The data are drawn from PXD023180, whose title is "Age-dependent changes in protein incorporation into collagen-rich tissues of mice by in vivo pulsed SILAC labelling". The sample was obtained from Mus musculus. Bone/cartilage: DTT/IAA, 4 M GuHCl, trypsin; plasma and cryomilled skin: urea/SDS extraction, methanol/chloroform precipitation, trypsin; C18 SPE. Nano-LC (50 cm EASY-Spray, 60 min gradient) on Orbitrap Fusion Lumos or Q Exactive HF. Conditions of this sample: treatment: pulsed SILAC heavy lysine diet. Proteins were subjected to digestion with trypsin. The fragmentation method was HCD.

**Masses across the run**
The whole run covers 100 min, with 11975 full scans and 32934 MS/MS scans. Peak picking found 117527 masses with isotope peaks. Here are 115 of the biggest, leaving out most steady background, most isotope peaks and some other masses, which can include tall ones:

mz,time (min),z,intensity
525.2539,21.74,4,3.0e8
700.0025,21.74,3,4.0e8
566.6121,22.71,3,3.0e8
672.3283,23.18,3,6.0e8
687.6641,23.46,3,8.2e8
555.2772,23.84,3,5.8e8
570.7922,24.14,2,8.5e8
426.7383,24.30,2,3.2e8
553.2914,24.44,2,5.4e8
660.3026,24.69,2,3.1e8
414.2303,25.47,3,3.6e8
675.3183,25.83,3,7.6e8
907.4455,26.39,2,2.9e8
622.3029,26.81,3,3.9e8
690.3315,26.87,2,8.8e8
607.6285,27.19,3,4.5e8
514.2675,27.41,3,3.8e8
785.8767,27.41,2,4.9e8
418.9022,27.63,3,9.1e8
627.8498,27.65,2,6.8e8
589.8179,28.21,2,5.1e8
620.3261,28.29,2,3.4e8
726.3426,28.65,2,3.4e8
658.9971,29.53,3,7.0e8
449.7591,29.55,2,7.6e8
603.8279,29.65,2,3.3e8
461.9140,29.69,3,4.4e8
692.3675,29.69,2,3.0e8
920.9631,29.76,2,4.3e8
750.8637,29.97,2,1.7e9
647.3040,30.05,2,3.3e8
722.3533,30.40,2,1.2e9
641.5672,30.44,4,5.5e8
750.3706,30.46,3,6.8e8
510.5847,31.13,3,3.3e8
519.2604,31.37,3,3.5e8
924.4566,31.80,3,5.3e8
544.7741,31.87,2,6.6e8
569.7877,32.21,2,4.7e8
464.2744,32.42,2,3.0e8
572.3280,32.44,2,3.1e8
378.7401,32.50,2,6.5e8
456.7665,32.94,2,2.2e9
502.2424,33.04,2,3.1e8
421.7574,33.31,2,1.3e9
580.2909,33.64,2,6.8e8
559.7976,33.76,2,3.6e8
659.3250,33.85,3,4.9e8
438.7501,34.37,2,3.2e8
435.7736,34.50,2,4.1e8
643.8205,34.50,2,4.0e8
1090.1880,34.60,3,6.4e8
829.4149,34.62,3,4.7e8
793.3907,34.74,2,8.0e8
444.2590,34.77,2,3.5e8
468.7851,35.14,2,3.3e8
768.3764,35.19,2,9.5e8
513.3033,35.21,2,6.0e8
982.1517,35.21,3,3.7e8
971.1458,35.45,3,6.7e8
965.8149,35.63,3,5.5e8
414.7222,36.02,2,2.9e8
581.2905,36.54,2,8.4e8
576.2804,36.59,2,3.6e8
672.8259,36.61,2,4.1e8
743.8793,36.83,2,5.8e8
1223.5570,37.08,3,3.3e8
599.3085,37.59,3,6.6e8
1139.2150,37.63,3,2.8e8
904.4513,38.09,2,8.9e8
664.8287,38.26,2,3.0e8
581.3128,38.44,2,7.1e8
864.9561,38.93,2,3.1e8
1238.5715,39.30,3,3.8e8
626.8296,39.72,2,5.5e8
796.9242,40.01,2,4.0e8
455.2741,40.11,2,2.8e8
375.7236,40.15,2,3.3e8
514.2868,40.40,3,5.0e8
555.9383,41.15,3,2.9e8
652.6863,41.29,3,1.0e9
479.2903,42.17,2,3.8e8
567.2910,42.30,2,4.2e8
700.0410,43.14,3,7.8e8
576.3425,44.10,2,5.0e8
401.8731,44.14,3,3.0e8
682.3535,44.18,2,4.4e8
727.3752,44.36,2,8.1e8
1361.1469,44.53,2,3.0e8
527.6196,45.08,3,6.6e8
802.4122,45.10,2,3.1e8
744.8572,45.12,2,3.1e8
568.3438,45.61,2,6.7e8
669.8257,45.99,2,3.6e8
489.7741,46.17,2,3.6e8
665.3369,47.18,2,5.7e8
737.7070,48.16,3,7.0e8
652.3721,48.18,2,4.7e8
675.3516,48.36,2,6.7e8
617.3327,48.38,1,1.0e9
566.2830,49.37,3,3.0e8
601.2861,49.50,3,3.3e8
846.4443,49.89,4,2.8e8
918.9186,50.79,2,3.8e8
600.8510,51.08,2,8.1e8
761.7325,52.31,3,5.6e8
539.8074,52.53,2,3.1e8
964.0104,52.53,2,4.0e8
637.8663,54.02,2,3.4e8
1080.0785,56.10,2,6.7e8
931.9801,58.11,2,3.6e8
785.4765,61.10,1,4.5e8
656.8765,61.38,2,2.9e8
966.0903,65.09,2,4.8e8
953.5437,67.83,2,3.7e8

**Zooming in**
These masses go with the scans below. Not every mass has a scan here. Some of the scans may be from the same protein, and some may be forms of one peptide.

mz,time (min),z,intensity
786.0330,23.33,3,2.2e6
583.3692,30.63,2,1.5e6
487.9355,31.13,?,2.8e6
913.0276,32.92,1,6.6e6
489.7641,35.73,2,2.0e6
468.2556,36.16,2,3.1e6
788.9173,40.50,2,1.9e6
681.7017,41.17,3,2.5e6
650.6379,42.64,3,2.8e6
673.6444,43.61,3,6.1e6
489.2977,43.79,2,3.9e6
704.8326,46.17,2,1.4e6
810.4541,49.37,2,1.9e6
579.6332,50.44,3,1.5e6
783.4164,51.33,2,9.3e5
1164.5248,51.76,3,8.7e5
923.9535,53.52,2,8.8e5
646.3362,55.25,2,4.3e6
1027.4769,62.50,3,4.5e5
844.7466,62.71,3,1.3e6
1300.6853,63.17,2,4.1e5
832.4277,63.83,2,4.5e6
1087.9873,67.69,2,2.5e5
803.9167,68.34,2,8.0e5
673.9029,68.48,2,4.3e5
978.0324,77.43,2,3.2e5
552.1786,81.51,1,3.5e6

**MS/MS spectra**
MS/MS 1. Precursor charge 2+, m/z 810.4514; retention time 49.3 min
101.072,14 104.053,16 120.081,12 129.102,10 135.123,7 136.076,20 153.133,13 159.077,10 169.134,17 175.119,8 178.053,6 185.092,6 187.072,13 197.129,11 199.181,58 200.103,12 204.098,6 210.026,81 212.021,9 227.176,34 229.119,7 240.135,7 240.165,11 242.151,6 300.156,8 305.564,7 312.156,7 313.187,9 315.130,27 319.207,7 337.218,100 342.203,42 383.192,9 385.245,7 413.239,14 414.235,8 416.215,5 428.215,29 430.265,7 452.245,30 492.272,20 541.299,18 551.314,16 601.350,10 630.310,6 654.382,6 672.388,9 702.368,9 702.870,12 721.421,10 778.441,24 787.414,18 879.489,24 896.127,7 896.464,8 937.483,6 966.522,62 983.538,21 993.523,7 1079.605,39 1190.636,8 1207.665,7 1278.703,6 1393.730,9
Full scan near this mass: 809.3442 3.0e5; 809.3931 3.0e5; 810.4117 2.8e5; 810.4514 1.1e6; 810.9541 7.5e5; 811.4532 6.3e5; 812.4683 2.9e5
Call: LLDAQLSTGGIVDPSK[Label:13C(6)] (99%)
Explained peaks:
101.072 → imm(Q)
135.123 → y1-18
153.133 → y1
159.077 → internal TG
185.092 → internal PS
187.072 → internal DA
199.181 → a2
200.103 → internal AQ
227.176 → b2
229.119 → internal LD
240.165 → y2
242.151 → internal QL
300.156 → internal LDA
312.156 → internal VDP
313.187 → internal AQL
315.130 → internal DAQ
319.207 → y3-18
337.218 → y3
342.203 → b3
385.245 → a4
413.239 → b4
428.215 → internal LDAQ
452.245 → y4
541.299 → b5
551.314 → y5
654.382 → b6
721.421 → y7
778.441 → y8
879.489 → y9
966.522 → y10
1079.605 → y11
1190.636 → y12-17
1207.665 → y12
1278.703 → y13
1393.730 → y14

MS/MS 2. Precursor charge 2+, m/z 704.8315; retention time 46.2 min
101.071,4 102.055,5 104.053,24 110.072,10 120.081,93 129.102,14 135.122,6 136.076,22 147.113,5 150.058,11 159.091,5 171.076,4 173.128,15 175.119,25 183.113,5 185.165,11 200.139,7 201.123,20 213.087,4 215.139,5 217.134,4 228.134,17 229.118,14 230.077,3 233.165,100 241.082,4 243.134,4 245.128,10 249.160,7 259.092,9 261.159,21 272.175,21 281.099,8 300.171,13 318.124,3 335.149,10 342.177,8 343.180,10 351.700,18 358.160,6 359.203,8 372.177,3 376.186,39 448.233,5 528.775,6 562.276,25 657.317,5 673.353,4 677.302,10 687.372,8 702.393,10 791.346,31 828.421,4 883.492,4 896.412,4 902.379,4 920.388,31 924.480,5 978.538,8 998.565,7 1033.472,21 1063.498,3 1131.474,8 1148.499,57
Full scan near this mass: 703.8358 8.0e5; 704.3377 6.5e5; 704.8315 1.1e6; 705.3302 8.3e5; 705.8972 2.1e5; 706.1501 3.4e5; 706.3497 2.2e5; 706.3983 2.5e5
Call: FIDLENDNLC[Carbamidomethyl]R (99%)
Explained peaks:
102.055 → imm(E)
120.081 → imm(F)
175.119 → y1
200.139 → internal NL-28
201.123 → internal ID-28
215.139 → internal LE-28
228.134 → internal NL
229.118 → internal ID
230.077 → internal ND
233.165 → a2
243.134 → internal LE
261.159 → b2
318.124 → y2-17
335.149 → y2
358.160 → internal DLE
376.186 → b3
448.233 → y3
562.276 → y4
677.302 → y5
791.346 → y6
902.379 → y7-18
920.388 → y7
1033.472 → y8
1131.474 → y9-17
1148.499 → y9

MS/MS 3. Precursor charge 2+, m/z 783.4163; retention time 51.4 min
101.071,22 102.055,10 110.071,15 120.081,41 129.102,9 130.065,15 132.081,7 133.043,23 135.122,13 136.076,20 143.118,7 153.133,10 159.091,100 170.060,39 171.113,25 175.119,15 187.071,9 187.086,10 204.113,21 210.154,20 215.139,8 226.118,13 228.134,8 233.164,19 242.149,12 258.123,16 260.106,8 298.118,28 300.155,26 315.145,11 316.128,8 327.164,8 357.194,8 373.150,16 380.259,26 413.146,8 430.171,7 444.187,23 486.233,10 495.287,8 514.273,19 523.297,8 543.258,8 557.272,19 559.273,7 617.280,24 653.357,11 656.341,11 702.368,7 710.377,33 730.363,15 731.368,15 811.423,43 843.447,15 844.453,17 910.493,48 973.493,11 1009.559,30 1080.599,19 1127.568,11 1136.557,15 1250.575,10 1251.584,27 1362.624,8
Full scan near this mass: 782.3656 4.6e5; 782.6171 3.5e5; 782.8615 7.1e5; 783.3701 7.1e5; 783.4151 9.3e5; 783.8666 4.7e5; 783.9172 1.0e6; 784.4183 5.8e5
Call: LGEWAVVTGGTDGIGK[Label:13C(6)] (99%)
Explained peaks:
102.055 → imm(E)
135.122 → y1-18
143.118 → a2
153.133 → y1
159.091 → imm(W)
171.113 → b2
210.154 → y2
228.134 → internal GIG
300.155 → b3
357.194 → internal WAV
373.150 → internal GEW
380.259 → y4
444.187 → internal GEWA
486.233 → b4
495.287 → y5
557.272 → b5
653.357 → y7
656.341 → b6
710.377 → y8
811.423 → y9
910.493 → y10
1009.559 → y11
1080.599 → y12

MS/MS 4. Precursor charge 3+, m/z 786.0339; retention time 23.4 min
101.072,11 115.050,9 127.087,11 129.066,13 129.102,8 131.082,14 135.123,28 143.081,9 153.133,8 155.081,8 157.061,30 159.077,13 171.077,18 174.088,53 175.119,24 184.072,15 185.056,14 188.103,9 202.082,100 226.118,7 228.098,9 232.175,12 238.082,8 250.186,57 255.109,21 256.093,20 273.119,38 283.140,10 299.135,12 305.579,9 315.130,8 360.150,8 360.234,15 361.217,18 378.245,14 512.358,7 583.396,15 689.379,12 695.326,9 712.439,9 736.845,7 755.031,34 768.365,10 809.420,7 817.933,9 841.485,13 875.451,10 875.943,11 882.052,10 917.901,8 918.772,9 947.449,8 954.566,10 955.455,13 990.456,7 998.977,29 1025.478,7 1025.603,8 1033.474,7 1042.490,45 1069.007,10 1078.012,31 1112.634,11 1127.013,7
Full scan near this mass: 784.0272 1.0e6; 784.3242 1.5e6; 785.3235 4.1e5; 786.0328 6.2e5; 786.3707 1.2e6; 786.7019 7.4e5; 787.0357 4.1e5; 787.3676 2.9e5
Call: NSASSC[Carbamidomethyl]DQEHQSALEEAK[Label:13C(6)]QPK[Label:13C(6)] (99%)
Explained peaks:
101.072 → imm(Q)
131.082 → internal SA-28
135.123 → y1-18
153.133 → y1
159.077 → internal SA
174.088 → a2
184.072 → b2-18
185.056 → b2-17
202.082 → b2
226.118 → internal QP
232.175 → y2-18
250.186 → y2
255.109 → b3-18
256.093 → b3-17
273.119 → b3
360.150 → b4
360.234 → y3-18
361.217 → y3-17
378.245 → y3
512.358 → y4
583.396 → y5
689.379 → y12^2
695.326 → y18^3
712.439 → y6
809.420 → y14-17^2
817.933 → y14^2
841.485 → y7
875.451 → y15^2
954.566 → y8
955.455 → y16^2
990.456 → y17-17^2
998.977 → y17^2
1025.603 → y9
1042.490 → y18^2
1069.007 → y19-18^2
1078.012 → y19^2
1112.634 → y10

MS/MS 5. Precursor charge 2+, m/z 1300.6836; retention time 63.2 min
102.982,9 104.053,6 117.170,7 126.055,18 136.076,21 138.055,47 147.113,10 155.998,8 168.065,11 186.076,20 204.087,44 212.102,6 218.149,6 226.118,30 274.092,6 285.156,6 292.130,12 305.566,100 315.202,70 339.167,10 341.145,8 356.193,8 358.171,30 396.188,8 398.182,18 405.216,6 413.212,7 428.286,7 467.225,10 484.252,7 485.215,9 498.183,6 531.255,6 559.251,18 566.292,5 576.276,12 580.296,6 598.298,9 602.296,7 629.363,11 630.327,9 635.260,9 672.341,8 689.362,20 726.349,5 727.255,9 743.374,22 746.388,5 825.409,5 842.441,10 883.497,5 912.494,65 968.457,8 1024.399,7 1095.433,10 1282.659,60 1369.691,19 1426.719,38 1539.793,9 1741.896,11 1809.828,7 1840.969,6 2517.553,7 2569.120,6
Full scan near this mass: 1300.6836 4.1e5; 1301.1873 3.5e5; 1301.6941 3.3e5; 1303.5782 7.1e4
Call: LYQGNLAVTTLGSPC[Carbamidomethyl]LPWNSLPAK (99%)
Explained peaks:
136.076 → imm(Y)
147.113 → y1
218.149 → y2
285.156 → internal GNL
292.130 → internal YQ
315.202 → y3
356.193 → internal GNLA
398.182 → internal PWN
405.216 → b3
413.212 → internal QGNL
428.286 → y4
485.215 → internal PWNS
559.251 → b5-17
576.276 → b5
598.298 → internal PWNSL
629.363 → y6
672.341 → b6-17
689.362 → b6
743.374 → b7-17
842.441 → b8-17
912.494 → y8
1282.659 → y11
1369.691 → y12
1426.719 → y13
1539.793 → y14
1741.896 → y16
1840.969 → y17

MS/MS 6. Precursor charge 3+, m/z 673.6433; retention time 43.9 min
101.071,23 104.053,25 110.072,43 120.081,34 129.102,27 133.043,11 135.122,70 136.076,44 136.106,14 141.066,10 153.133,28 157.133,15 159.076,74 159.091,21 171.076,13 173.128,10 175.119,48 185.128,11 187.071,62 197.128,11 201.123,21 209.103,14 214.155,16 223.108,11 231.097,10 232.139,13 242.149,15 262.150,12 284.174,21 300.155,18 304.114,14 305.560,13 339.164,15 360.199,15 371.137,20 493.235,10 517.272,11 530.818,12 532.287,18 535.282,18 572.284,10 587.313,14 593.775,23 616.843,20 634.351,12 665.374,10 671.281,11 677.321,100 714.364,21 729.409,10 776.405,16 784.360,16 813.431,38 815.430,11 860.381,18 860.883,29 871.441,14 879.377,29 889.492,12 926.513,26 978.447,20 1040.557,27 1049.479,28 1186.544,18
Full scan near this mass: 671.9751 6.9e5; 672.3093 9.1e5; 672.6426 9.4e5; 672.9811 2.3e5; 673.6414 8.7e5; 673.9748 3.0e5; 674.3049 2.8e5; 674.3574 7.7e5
Call: DALSTDMVHAVSDPSSSSGR (99%)
Explained peaks:
104.053 → imm(M)
110.072 → imm(H)
159.076 → a2
175.119 → y1
187.071 → b2
232.139 → y2
300.155 → b3
304.114 → internal STD
339.164 → y7^2
493.235 → y5
593.775 → y12^2
677.321 → y7
860.381 → y17^2
860.883 → y17^2 iso1
879.377 → y9
978.447 → y10
1049.479 → y11
1186.544 → y12

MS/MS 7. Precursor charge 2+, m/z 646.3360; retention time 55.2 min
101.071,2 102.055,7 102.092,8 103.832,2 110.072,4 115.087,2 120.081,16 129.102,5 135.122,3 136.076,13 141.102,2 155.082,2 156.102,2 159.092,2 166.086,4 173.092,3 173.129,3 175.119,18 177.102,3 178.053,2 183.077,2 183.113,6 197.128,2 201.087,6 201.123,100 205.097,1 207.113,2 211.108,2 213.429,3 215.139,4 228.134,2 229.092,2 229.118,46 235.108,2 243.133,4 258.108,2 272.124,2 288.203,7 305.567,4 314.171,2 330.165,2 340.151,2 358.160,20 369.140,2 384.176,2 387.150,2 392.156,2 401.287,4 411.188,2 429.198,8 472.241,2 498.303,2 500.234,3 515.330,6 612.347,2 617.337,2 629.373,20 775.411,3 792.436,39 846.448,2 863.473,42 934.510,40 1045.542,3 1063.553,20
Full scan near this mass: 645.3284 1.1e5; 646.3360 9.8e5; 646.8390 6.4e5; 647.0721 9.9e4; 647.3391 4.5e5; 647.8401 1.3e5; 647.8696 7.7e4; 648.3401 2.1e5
Call: DLEAAYNNLLR (99%)
Explained peaks:
102.055 → imm(E)
136.076 → imm(Y)
173.092 → internal EA-28
175.119 → y1
183.077 → internal EA-18
201.087 → internal EA
201.123 → a2
207.113 → internal AY-28
211.108 → b2-18
215.139 → internal LE-28
228.134 → internal NL
229.092 → internal NN
229.118 → b2
235.108 → internal AY
243.133 → internal LE
272.124 → internal EAA
288.203 → y2
314.171 → internal LEA
330.165 → a3
340.151 → b3-18
358.160 → b3
392.156 → internal YNN
401.287 → y3
411.188 → b4-18
429.198 → b4
472.241 → a5
498.303 → y4-17
500.234 → b5
515.330 → y4
612.347 → y5-17
629.373 → y5
775.411 → y6-17
792.436 → y6
846.448 → y7-17
863.473 → y7
934.510 → y8
1045.542 → y9-18
1063.553 → y9

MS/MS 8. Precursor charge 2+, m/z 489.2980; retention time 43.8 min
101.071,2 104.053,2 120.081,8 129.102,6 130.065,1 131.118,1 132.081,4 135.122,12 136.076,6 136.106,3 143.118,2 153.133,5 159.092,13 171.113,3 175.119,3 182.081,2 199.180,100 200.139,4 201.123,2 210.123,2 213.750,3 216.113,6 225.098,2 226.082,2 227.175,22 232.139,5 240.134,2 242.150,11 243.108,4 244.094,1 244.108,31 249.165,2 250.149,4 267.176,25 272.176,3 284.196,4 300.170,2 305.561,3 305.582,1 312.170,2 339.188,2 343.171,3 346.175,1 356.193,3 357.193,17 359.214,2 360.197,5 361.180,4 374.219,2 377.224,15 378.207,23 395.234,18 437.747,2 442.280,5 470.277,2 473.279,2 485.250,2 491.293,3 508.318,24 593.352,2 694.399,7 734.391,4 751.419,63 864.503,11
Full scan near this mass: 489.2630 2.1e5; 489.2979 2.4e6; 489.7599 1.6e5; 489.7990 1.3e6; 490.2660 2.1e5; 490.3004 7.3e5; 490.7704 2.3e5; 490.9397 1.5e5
Call: LLGWIQNK[Label:13C(6)] (99%)
Explained peaks:
101.071 → imm(Q)
135.122 → y1-18
136.106 → y1-17
143.118 → internal LG-28
153.133 → y1
159.092 → imm(W)
171.113 → internal LG
199.180 → a2
216.113 → internal GW-28
227.175 → b2
242.150 → internal IQ
243.108 → internal QN
244.108 → internal GW
249.165 → y2-18
250.149 → y2-17
267.176 → y2
272.176 → internal WI-28
284.196 → b3
300.170 → internal WI
339.188 → y5-17^2
356.193 → internal IQN
357.193 → internal LGW
377.224 → y3-18
378.207 → y3-17
395.234 → y3
442.280 → a4
470.277 → b4
485.250 → internal GWIQ
491.293 → y4-17
508.318 → y4
694.399 → y5
734.391 → y6-17
751.419 → y6
864.503 → y7

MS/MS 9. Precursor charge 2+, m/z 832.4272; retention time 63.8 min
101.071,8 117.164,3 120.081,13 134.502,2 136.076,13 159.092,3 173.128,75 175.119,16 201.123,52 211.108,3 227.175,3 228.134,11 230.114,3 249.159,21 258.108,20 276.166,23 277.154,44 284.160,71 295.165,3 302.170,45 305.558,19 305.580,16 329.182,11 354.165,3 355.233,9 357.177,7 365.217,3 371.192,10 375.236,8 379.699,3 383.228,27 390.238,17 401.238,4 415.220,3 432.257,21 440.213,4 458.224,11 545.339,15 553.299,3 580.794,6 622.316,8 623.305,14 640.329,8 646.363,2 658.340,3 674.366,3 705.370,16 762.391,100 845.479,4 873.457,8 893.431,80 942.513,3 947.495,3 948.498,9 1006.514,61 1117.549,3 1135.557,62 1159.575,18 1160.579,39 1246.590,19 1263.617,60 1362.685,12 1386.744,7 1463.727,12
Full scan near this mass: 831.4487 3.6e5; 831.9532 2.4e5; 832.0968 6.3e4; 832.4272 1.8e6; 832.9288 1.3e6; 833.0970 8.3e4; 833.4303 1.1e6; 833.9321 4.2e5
Call: SITVQELMGC[Carbamidomethyl]LGVTR (99%)
Explained peaks:
101.071 → imm(Q)
173.128 → a2
175.119 → y1
201.123 → b2
228.134 → internal VQ
230.114 → internal QE-28
258.108 → internal QE
276.166 → y2
284.160 → b3-18
302.170 → b3
329.182 → internal TVQ
357.177 → internal VQE
371.192 → internal QEL
375.236 → y3
383.228 → b4-18
401.238 → b4
432.257 → y4
458.224 → internal TVQE
545.339 → y5
623.305 → y11-18^2
640.329 → b6-18
658.340 → b6
705.370 → y6
762.391 → y7
893.431 → y8
1006.514 → y9
1117.549 → y10-18
1135.557 → y10
1246.590 → y11-17
1263.617 → y11
1362.685 → y12
1463.727 → y13

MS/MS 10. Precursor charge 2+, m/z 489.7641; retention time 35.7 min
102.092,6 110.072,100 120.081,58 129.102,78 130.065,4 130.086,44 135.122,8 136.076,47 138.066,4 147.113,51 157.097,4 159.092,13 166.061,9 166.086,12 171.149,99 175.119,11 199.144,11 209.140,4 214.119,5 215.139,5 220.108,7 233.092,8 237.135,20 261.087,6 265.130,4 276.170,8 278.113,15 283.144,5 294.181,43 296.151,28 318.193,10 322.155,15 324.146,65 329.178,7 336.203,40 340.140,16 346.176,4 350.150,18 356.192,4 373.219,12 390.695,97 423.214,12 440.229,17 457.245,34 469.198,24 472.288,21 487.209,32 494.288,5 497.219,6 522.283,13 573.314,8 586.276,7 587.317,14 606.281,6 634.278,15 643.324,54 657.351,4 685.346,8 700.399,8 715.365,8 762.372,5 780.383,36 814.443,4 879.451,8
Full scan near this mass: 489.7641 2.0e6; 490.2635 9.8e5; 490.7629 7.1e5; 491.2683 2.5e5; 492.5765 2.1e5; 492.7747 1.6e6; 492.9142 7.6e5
Call: VVHWYFK (99%)
Explained peaks:
110.072 → imm(H)
120.081 → imm(F)
129.102 → y1-18
130.086 → y1-17
136.076 → imm(Y)
147.113 → y1
159.092 → imm(W)
171.149 → a2
199.144 → b2
209.140 → internal VH-28
237.135 → internal VH
276.170 → y2-18
294.181 → y2
296.151 → internal HW-28
318.193 → b3-18
322.155 → internal WY-28
324.146 → internal HW
336.203 → b3
350.150 → internal WY
390.695 → y5^2
423.214 → internal VHW
440.229 → y6^2
457.245 → y3
487.209 → internal HWY
494.288 → a4
497.219 → internal WYF
522.283 → b4
586.276 → internal VHWY
634.278 → internal HWYF
643.324 → y4
657.351 → a5
685.346 → b5
780.383 → y5
879.451 → y6

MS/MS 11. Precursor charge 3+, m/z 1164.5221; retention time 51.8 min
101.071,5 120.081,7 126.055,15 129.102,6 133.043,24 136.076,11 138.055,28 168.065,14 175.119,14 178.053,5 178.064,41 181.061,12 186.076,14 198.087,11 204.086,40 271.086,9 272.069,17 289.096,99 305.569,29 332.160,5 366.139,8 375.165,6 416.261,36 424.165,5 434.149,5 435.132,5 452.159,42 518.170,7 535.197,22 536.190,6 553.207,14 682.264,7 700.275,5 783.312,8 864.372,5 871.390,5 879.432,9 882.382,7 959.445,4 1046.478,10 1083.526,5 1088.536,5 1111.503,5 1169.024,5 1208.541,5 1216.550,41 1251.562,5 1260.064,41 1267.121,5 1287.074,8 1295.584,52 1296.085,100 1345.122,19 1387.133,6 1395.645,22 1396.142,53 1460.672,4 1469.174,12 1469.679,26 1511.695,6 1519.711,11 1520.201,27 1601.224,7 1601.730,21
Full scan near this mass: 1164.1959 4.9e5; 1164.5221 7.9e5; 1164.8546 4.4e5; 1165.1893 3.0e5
Call: C[Carbamidomethyl]QYTFTVASPNESSC[Carbamidomethyl]PREDQAMSAIQDLQR at M+2 (90%)
Explained peaks:
101.071 → imm(Q)
120.081 → imm(F)
133.043 → a1
136.076 → imm(Y)
175.119 → y1
271.086 → b2-18
272.069 → b2-17
289.096 → b2
416.261 → y3
424.165 → a3
434.149 → b3-18
435.132 → b3-17
452.159 → b3
535.197 → b4-18
553.207 → b4
682.264 → b5-18
700.275 → b5
783.312 → b6-18
879.432 → y15^2
882.382 → b7-18
959.445 → y16^2
1046.478 → y18^2
1216.550 → y21^2
1260.064 → y22^2
1287.074 → y23-17^2
1295.584 → y23^2
1296.085 → y23^2 iso1
1345.122 → y24^2
1387.133 → y25-17^2
1395.645 → y25^2
1396.142 → y25^2 iso1
1460.672 → y26-17^2
1469.174 → y26^2
1469.679 → y26^2 iso1
1519.711 → y27^2
1520.201 → y27^2 iso1
1601.224 → y28^2
1601.730 → y28^2 iso1

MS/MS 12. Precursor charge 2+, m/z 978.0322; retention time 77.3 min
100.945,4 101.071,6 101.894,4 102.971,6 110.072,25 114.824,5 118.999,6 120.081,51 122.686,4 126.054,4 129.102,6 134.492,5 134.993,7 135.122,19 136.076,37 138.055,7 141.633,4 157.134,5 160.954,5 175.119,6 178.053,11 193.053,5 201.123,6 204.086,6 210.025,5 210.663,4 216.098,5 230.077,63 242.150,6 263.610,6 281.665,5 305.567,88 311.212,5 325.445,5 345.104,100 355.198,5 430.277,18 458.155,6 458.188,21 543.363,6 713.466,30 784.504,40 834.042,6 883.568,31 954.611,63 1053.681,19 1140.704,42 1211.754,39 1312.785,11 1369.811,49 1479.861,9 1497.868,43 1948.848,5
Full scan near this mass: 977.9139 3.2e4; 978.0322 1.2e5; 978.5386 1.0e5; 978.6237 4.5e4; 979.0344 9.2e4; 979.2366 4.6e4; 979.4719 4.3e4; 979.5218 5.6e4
Call: NDDIQGTASVAVAGLLAALR (80%) / NDDIQGTASVAVAGILAALR (20%)
Explained peaks for the first candidate:
101.071 → imm(Q)
175.119 → y1
230.077 → b2
242.150 → internal IQ
345.104 → b3
430.277 → y4
458.188 → b4
543.363 → y5
713.466 → y7
784.504 → y8
883.568 → y9
954.611 → y10
1053.681 → y11
1140.704 → y12
1211.754 → y13
1312.785 → y14
1369.811 → y15
1479.861 → y16-18
1497.868 → y16

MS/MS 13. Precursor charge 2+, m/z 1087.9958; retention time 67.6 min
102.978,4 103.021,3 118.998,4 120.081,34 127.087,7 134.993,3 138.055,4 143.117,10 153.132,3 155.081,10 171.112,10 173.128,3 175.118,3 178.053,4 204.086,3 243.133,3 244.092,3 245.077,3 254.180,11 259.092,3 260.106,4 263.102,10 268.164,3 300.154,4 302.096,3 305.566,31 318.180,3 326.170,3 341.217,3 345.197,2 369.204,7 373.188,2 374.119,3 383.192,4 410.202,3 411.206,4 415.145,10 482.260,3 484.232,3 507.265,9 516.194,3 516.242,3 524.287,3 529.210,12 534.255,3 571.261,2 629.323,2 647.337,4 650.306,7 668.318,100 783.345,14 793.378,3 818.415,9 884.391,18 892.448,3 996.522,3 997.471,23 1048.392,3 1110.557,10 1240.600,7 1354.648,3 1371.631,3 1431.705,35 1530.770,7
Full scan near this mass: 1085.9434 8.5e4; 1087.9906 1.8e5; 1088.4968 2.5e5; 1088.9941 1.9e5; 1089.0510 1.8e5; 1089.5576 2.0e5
Call: GLFDEEMNEILTDPSDDTK[Label:13C(6)] (99%)
Explained peaks:
120.081 → imm(F)
143.117 → a2
153.132 → y1
171.112 → b2
243.133 → internal EI
244.092 → internal NE
245.077 → internal DE
254.180 → y2
259.092 → internal EE
263.102 → internal FD
318.180 → b3
369.204 → y3
374.119 → internal DEE
415.145 → internal DPSD
484.232 → y4
516.194 → internal PSDDT
571.261 → y5
650.306 → y6-18
668.318 → y6
783.345 → y7
884.391 → y8
997.471 → y9
1048.392 → b9-17
1110.557 → y10

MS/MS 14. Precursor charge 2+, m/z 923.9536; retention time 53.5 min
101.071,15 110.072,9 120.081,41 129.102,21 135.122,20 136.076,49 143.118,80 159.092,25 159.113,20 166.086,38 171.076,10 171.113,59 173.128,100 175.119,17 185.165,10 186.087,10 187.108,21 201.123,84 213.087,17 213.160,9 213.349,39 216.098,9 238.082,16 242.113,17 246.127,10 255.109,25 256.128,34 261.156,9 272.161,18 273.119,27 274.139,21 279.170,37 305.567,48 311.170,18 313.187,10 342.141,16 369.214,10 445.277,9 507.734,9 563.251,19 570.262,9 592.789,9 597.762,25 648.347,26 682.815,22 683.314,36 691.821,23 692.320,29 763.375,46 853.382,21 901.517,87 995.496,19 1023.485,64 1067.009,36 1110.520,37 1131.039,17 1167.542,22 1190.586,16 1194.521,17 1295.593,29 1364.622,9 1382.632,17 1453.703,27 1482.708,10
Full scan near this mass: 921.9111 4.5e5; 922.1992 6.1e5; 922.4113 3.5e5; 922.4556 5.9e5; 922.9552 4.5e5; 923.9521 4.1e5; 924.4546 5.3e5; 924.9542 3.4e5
Call: AVTGYRDPYSGQSVSLF (99%)
Explained peaks:
101.071 → imm(Q)
120.081 → imm(F)
136.076 → imm(Y)
143.118 → a2
166.086 → y1
171.113 → b2
255.109 → internal SGQ-18
256.128 → internal SVS-18
272.161 → b3
273.119 → internal SGQ
274.139 → internal SVS
279.170 → y2
311.170 → b4-18
648.347 → b6
682.815 → b13-18^2
683.314 → b13-18^2 iso1
691.821 → b13^2
692.320 → b13^2 iso1
763.375 → b7
995.496 → a9
1023.485 → b9
1110.520 → b10
1167.542 → b11
1295.593 → b12
1364.622 → b13-18
1382.632 → b13

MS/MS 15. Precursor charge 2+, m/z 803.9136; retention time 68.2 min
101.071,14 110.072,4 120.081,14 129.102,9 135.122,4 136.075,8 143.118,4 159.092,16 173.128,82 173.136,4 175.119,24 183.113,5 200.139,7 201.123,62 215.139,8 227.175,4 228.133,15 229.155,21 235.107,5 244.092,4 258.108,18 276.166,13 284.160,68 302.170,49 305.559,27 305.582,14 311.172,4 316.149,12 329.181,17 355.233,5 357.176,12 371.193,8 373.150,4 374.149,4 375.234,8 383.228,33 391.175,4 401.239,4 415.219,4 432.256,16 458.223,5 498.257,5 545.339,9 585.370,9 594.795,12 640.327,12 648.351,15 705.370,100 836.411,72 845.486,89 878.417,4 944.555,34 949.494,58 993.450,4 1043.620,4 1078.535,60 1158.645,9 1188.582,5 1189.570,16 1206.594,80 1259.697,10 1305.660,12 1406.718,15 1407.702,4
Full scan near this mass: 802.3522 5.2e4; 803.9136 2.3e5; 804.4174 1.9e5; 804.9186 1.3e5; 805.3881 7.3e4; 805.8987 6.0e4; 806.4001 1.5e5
Compared with scan 9, the neutral mass is about 57.03 Da lighter. Shared peaks include that scan's b2, b3, b4, y1, y2, y3, y4 and y5. Moved by the same mass: that scan's y6 to 648.351, y7 to 705.370, y8 to 836.411, y9 to 949.494, y10 to 1078.535.
Call: SITVQELMGCLGVTR (90%)
Explained peaks:
101.071 → imm(Q)
173.128 → a2
175.119 → y1
183.113 → b2-18
200.139 → internal VQ-28
201.123 → b2
215.139 → internal IT
228.133 → internal VQ
258.108 → internal QE
276.166 → y2
284.160 → b3-18
302.170 → b3
311.172 → internal TVQ-18
329.181 → internal TVQ
357.176 → internal VQE
371.193 → internal QEL
375.234 → y3
383.228 → b4-18
401.239 → b4
432.256 → y4
458.223 → internal TVQE
545.339 → y5
594.795 → y11-18^2
640.327 → b6-18
648.351 → y6
705.370 → y7
836.411 → y8
949.494 → y9
1078.535 → y10
1188.582 → y11-18
1189.570 → y11-17
1206.594 → y11
1305.660 → y12
1406.718 → y13

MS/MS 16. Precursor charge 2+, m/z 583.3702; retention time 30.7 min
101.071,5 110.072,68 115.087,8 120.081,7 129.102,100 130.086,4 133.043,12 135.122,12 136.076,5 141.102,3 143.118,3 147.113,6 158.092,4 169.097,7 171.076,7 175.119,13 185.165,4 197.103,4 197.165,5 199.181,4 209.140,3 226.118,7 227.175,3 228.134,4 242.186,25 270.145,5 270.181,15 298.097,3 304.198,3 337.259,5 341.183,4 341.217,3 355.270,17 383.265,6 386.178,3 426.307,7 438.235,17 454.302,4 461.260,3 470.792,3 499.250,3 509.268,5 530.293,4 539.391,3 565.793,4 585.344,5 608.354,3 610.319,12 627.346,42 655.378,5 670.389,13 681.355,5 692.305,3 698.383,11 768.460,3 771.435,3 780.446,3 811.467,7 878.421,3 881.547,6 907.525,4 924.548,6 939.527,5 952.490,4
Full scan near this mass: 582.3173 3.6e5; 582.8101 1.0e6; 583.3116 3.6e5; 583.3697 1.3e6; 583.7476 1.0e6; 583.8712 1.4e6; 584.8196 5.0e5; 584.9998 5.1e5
Call: KIIALPGPAGTK (50%) / KIAILPGPAGTK (25%)
Explained peaks for the first candidate:
129.102 → y1-18
130.086 → y1-17
147.113 → y1
226.118 → internal GPA
242.186 → b2
337.259 → b3-18
355.270 → b3
426.307 → b4
530.293 → y6
539.391 → b5
610.319 → y7-17
627.346 → y7
811.467 → y9
907.525 → y10-17
924.548 → y10

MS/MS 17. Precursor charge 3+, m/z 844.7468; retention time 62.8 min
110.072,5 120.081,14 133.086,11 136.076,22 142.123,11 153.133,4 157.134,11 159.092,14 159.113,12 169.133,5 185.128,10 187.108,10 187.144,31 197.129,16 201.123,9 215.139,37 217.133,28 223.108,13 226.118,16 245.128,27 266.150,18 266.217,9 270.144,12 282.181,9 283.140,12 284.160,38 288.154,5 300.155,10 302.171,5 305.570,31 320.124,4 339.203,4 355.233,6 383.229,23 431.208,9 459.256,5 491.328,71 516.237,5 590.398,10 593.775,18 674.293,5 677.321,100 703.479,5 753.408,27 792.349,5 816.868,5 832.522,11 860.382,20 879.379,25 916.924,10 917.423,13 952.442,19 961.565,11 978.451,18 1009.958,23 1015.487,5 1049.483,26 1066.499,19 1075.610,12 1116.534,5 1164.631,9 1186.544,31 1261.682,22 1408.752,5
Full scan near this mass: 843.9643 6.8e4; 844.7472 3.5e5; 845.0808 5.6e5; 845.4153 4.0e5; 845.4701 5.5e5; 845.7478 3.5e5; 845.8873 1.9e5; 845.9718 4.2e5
Relative to scan 6, this peptide measures about 513.31 Da heavier. Shared peaks include that scan's y7, y9, y10, y11, y12, y12^2 and y17^2.
Call: LTSVLDALSTDMVHAVSDPSSSSGR (99%)
Explained peaks:
110.072 → imm(H)
157.134 → internal AL-28
159.113 → internal SV-28
185.128 → internal AL
187.108 → internal SV
187.144 → a2
197.129 → b2-18
201.123 → internal LS
215.139 → b2
270.144 → internal TSV-18
284.160 → b3-18
288.154 → internal TSV
300.155 → internal LDA
302.171 → b3
383.229 → b4-18
516.237 → y11-18^2
593.775 → y12^2
677.321 → y7
792.349 → y8
816.868 → y16^2
860.382 → y17^2
879.379 → y9
916.924 → y18^2
917.423 → y18^2 iso1
952.442 → y19^2
978.451 → y10
1009.958 → y20^2
1049.483 → y11
1066.499 → y21^2
1186.544 → y12

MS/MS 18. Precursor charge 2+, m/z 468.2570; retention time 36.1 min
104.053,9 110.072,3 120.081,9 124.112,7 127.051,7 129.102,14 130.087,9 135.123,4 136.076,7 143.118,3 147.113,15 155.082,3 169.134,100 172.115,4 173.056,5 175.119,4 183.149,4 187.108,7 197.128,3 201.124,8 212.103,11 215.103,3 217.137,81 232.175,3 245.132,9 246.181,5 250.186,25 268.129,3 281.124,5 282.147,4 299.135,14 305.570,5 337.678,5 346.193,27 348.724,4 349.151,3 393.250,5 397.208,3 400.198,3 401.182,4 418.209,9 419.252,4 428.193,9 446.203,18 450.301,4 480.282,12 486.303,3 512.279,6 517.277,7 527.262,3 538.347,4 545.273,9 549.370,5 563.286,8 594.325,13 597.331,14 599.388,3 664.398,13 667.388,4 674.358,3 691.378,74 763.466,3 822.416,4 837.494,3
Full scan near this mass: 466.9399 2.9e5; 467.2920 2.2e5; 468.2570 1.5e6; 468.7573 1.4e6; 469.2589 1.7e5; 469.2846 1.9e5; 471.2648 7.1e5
Call: IMPNSFVK (99%)
Explained peaks:
104.053 → imm(M)
120.081 → imm(F)
129.102 → y1-18
130.087 → y1-17
147.113 → y1
212.103 → internal PN
217.137 → a2
245.132 → b2
246.181 → y2
281.124 → internal PNS-18
299.135 → internal PNS
337.678 → y6-17^2
346.193 → y6^2
349.151 → internal NSF
393.250 → y3
446.203 → internal PNSF
480.282 → y4
545.273 → internal PNSFV
594.325 → y5
691.378 → y6
822.416 → y7

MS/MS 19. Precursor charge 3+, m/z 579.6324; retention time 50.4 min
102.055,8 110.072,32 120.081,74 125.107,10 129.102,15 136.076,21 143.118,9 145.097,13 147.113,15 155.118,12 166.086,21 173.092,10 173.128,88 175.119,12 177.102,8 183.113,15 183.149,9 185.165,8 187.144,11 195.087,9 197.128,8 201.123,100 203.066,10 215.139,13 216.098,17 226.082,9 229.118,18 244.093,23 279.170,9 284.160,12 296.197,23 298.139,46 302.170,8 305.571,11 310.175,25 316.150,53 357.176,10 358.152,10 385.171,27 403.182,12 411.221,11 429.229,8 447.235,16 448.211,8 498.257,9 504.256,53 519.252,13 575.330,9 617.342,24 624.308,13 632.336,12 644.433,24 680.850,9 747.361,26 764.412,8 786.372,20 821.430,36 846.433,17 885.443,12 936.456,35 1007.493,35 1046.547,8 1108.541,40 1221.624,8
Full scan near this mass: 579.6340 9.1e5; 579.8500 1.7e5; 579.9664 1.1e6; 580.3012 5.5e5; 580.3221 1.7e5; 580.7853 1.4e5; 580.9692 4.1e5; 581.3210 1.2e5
Call: LSDLSLTADGFIGHYK (99%)
Explained peaks:
110.072 → imm(H)
120.081 → imm(F)
129.102 → y1-18
136.076 → imm(Y)
145.097 → internal TA-28
147.113 → y1
173.092 → internal TA
173.128 → a2
183.113 → b2-18
187.144 → internal LT-28
195.087 → internal GH
197.128 → internal LT-18
201.123 → b2
203.066 → internal SD
215.139 → internal LT
229.118 → internal DL
244.093 → internal ADG
284.160 → internal SLT-18
298.139 → b3-18
302.170 → internal SLT
310.175 → y2
316.150 → b3
358.152 → internal GHY
403.182 → internal SDLS
411.221 → y7^2
429.229 → b4
447.235 → y3
498.257 → b5-18
504.256 → y4
617.342 → y5
764.412 → y6
821.430 → y7
936.456 → y8
1007.493 → y9
1108.541 → y10
1221.624 → y11

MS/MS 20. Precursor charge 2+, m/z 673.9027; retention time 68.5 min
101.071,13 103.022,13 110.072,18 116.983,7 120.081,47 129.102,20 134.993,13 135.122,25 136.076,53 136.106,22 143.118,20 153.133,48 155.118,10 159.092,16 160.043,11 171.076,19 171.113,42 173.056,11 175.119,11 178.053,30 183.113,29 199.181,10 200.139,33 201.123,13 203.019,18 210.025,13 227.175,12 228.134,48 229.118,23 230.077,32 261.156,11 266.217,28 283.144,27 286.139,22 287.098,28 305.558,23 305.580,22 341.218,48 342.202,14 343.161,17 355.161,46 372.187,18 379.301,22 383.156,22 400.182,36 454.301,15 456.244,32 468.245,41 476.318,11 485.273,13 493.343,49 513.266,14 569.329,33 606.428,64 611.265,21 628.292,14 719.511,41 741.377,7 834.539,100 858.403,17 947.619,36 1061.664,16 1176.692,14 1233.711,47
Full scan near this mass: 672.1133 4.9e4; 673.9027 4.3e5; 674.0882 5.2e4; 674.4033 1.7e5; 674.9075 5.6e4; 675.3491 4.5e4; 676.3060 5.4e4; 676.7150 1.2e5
Call: IGDNLDILNLLK[Label:13C(6)] (99%)
Explained peaks:
135.122 → y1-18
136.106 → y1-17
143.118 → a2
153.133 → y1
171.113 → b2
173.056 → internal GD
199.181 → internal IL-28
200.139 → internal NL-28
201.123 → internal LD-28
227.175 → internal IL
228.134 → internal NL
229.118 → internal LD
230.077 → internal DN
266.217 → y2
286.139 → b3
287.098 → internal GDN
341.218 → internal ILN
342.202 → internal LDI
343.161 → internal DNL
372.187 → a4
379.301 → y3
383.156 → b4-17
400.182 → b4
454.301 → internal ILNL
456.244 → internal NLDI
476.318 → y4-17
485.273 → a5
493.343 → y4
513.266 → b5
606.428 → y5
611.265 → b6-17
628.292 → b6
719.511 → y6
741.377 → b7
834.539 → y7
947.619 → y8
1061.664 → y9
1176.692 → y10
1233.711 → y11

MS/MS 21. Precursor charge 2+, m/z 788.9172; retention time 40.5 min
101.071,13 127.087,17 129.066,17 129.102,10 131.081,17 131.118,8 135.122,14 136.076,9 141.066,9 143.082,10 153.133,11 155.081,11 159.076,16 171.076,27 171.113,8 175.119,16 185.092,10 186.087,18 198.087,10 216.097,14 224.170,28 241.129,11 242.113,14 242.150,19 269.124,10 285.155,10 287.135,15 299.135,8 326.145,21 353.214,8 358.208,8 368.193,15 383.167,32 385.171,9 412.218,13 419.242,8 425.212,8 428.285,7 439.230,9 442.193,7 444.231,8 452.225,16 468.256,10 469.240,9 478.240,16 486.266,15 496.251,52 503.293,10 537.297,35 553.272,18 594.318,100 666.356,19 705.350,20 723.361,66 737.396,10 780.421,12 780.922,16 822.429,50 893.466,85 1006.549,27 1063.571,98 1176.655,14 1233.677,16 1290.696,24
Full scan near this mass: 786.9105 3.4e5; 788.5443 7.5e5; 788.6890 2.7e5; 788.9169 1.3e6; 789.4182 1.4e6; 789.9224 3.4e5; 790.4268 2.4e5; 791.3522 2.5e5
Call: GAGTGGLGLAVEGPSEAK[Label:13C(6)] (99%)
Explained peaks:
101.071 → a2
127.087 → internal GP-28
129.066 → b2
131.081 → internal GT-28
135.122 → y1-18
141.066 → internal GT-18
153.133 → y1
155.081 → internal GP
159.076 → internal GT
171.113 → internal GL
185.092 → internal PS
186.087 → b3
198.087 → internal GTG-18
216.097 → internal GTG
224.170 → y2
242.113 → internal GPS
242.150 → internal GLA
269.124 → b4-18
285.155 → internal GGLG
287.135 → b4
326.145 → b5-18
353.214 → y3
383.167 → b6-18
385.171 → internal PSEA
496.251 → b7-18
537.297 → y5
553.272 → b8-18
594.318 → y6
666.356 → b9-18
705.350 → y7-18
723.361 → y7
737.396 → b10-18
822.429 → y8
893.466 → y9
1006.549 → y10
1063.571 → y11
1176.655 → y12
1233.677 → y13
1290.696 → y14

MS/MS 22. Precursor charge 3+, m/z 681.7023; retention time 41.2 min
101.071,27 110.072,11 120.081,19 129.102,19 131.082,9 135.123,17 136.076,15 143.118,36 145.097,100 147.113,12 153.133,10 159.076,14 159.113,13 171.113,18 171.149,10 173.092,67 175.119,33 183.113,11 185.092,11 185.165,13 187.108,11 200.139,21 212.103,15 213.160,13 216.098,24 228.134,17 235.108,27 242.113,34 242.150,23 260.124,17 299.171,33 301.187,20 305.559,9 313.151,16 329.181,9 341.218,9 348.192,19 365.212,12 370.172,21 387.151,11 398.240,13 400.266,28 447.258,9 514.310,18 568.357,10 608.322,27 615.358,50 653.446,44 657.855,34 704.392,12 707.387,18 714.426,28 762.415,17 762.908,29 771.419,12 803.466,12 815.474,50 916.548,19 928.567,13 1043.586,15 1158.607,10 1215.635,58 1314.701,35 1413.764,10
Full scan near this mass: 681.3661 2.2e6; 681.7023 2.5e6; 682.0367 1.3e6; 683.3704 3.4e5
Call: not identified

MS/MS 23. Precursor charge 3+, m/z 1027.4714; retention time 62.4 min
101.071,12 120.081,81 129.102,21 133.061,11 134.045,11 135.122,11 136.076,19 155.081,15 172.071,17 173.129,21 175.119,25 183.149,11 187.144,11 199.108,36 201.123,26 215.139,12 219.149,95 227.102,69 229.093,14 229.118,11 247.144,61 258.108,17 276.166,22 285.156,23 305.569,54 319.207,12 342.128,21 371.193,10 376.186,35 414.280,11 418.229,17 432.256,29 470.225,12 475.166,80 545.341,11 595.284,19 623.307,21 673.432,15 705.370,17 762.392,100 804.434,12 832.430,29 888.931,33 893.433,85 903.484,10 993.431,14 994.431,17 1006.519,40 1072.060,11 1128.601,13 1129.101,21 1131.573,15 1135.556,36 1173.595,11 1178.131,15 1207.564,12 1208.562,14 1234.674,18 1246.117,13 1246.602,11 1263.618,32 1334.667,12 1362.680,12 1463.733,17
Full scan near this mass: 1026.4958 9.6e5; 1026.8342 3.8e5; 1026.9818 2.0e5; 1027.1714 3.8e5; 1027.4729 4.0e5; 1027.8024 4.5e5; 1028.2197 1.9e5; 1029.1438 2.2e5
Call: FVEYC[Carbamidomethyl]DMNNDKSITVQELMGC[Carbamidomethyl]LGVTR at M+1 (85%)
Explained peaks:
101.071 → imm(Q)
120.081 → imm(F)
136.076 → imm(Y)
173.129 → internal SI-28
175.119 → y1
187.144 → internal IT-28
201.123 → internal SI
215.139 → internal IT
219.149 → a2
229.093 → internal NN
229.118 → internal VE
247.144 → b2
258.108 → internal QE
276.166 → y2
371.193 → internal QEL
376.186 → b3
432.256 → y4
545.341 → y5
623.307 → y11-18^2
705.370 → y6
762.392 → y7
832.430 → y15^2
893.433 → y8
1006.519 → y9
1135.556 → y10
1263.618 → y11
1362.680 → y12
1463.733 → y13

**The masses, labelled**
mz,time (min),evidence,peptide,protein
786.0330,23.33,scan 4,NSASSC[Carbamidomethyl]DQEHQSALEEAK[Label:13C(6)]QPK[Label:13C(6)],Smoc2
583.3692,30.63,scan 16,KIIALPGPAGTK (only a guess),-
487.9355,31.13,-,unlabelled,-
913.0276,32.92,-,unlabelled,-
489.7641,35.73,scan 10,VVHWYFK,Smoc2
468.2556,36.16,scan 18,IMPNSFVK,Pcolce2
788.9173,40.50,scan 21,GAGTGGLGLAVEGPSEAK[Label:13C(6)],Flna
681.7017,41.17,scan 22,unlabelled,-
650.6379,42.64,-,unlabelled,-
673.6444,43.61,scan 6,DALSTDMVHAVSDPSSSSGR,Smoc2
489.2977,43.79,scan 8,LLGWIQNK[Label:13C(6)],Flna (or a close relative)
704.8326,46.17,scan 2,FIDLENDNLC[Carbamidomethyl]R,Pcolce2
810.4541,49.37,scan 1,LLDAQLSTGGIVDPSK[Label:13C(6)],Plec
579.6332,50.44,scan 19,LSDLSLTADGFIGHYK,Pcolce2
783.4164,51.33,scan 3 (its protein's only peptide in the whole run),LGEWAVVTGGTDGIGK[Label:13C(6)],Hsd17b12 (rests on one peptide)
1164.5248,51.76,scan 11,C[Carbamidomethyl]QYTFTVASPNESSC[Carbamidomethyl]PREDQAMSAIQDLQR at M+2,Myoc
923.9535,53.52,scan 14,AVTGYRDPYSGQSVSLF,Plec
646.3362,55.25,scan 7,DLEAAYNNLLR,Myoc
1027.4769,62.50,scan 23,FVEYC[Carbamidomethyl]DMNNDKSITVQELMGC[Carbamidomethyl]LGVTR at M+1,Smoc2
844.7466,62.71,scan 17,LTSVLDALSTDMVHAVSDPSSSSGR,Smoc2
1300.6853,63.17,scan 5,LYQGNLAVTTLGSPC[Carbamidomethyl]LPWNSLPAK,F2
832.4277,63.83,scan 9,SITVQELMGC[Carbamidomethyl]LGVTR,Smoc2
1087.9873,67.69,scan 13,GLFDEEMNEILTDPSDDTK[Label:13C(6)],Plec
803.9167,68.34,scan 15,SITVQELMGCLGVTR,Smoc2
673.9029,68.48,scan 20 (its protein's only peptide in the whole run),IGDNLDILNLLK[Label:13C(6)],Uaca (rests on one peptide)
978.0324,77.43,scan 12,NDDIQGTASVAVAGLLAALR (I or L uncertain),Me1 (or a close relative)
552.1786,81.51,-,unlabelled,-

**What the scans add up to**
- Scans 1, 13 and 14: 3 peptides of Plectin (Plec, Q9QXS1). These scans cover residues 3245-3261, 3277-3292 and 4214-4232 of its 4691 residues.
- Scans 2, 18 and 19: 3 peptides of Procollagen C-endopeptidase enhancer 2 (Pcolce2, Q8R4W6). These scans cover residues 76-86, 250-265 and 389-396 of its 414 residues.
- Scans 4, 6, 9, 10, 15, 17 and 23: 6 peptides of SPARC-related modular calcium-binding protein 2 (Smoc2, Q8CD91). These scans cover residues 211-231, 313-337, 351-357 and 392-417 of its 447 residues.
- Scans 7 and 11: 2 peptides of Myocilin (Myoc, O70624). These scans cover residues 33-62 and 123-133 of its 490 residues.
- Scans 8 and 21: 2 peptides of Filamin-A (Flna, Q8BTM8). These scans cover residues 172-179 and 1382-1399 of its 2647 residues. 1 of the peptides could also come from a close relative.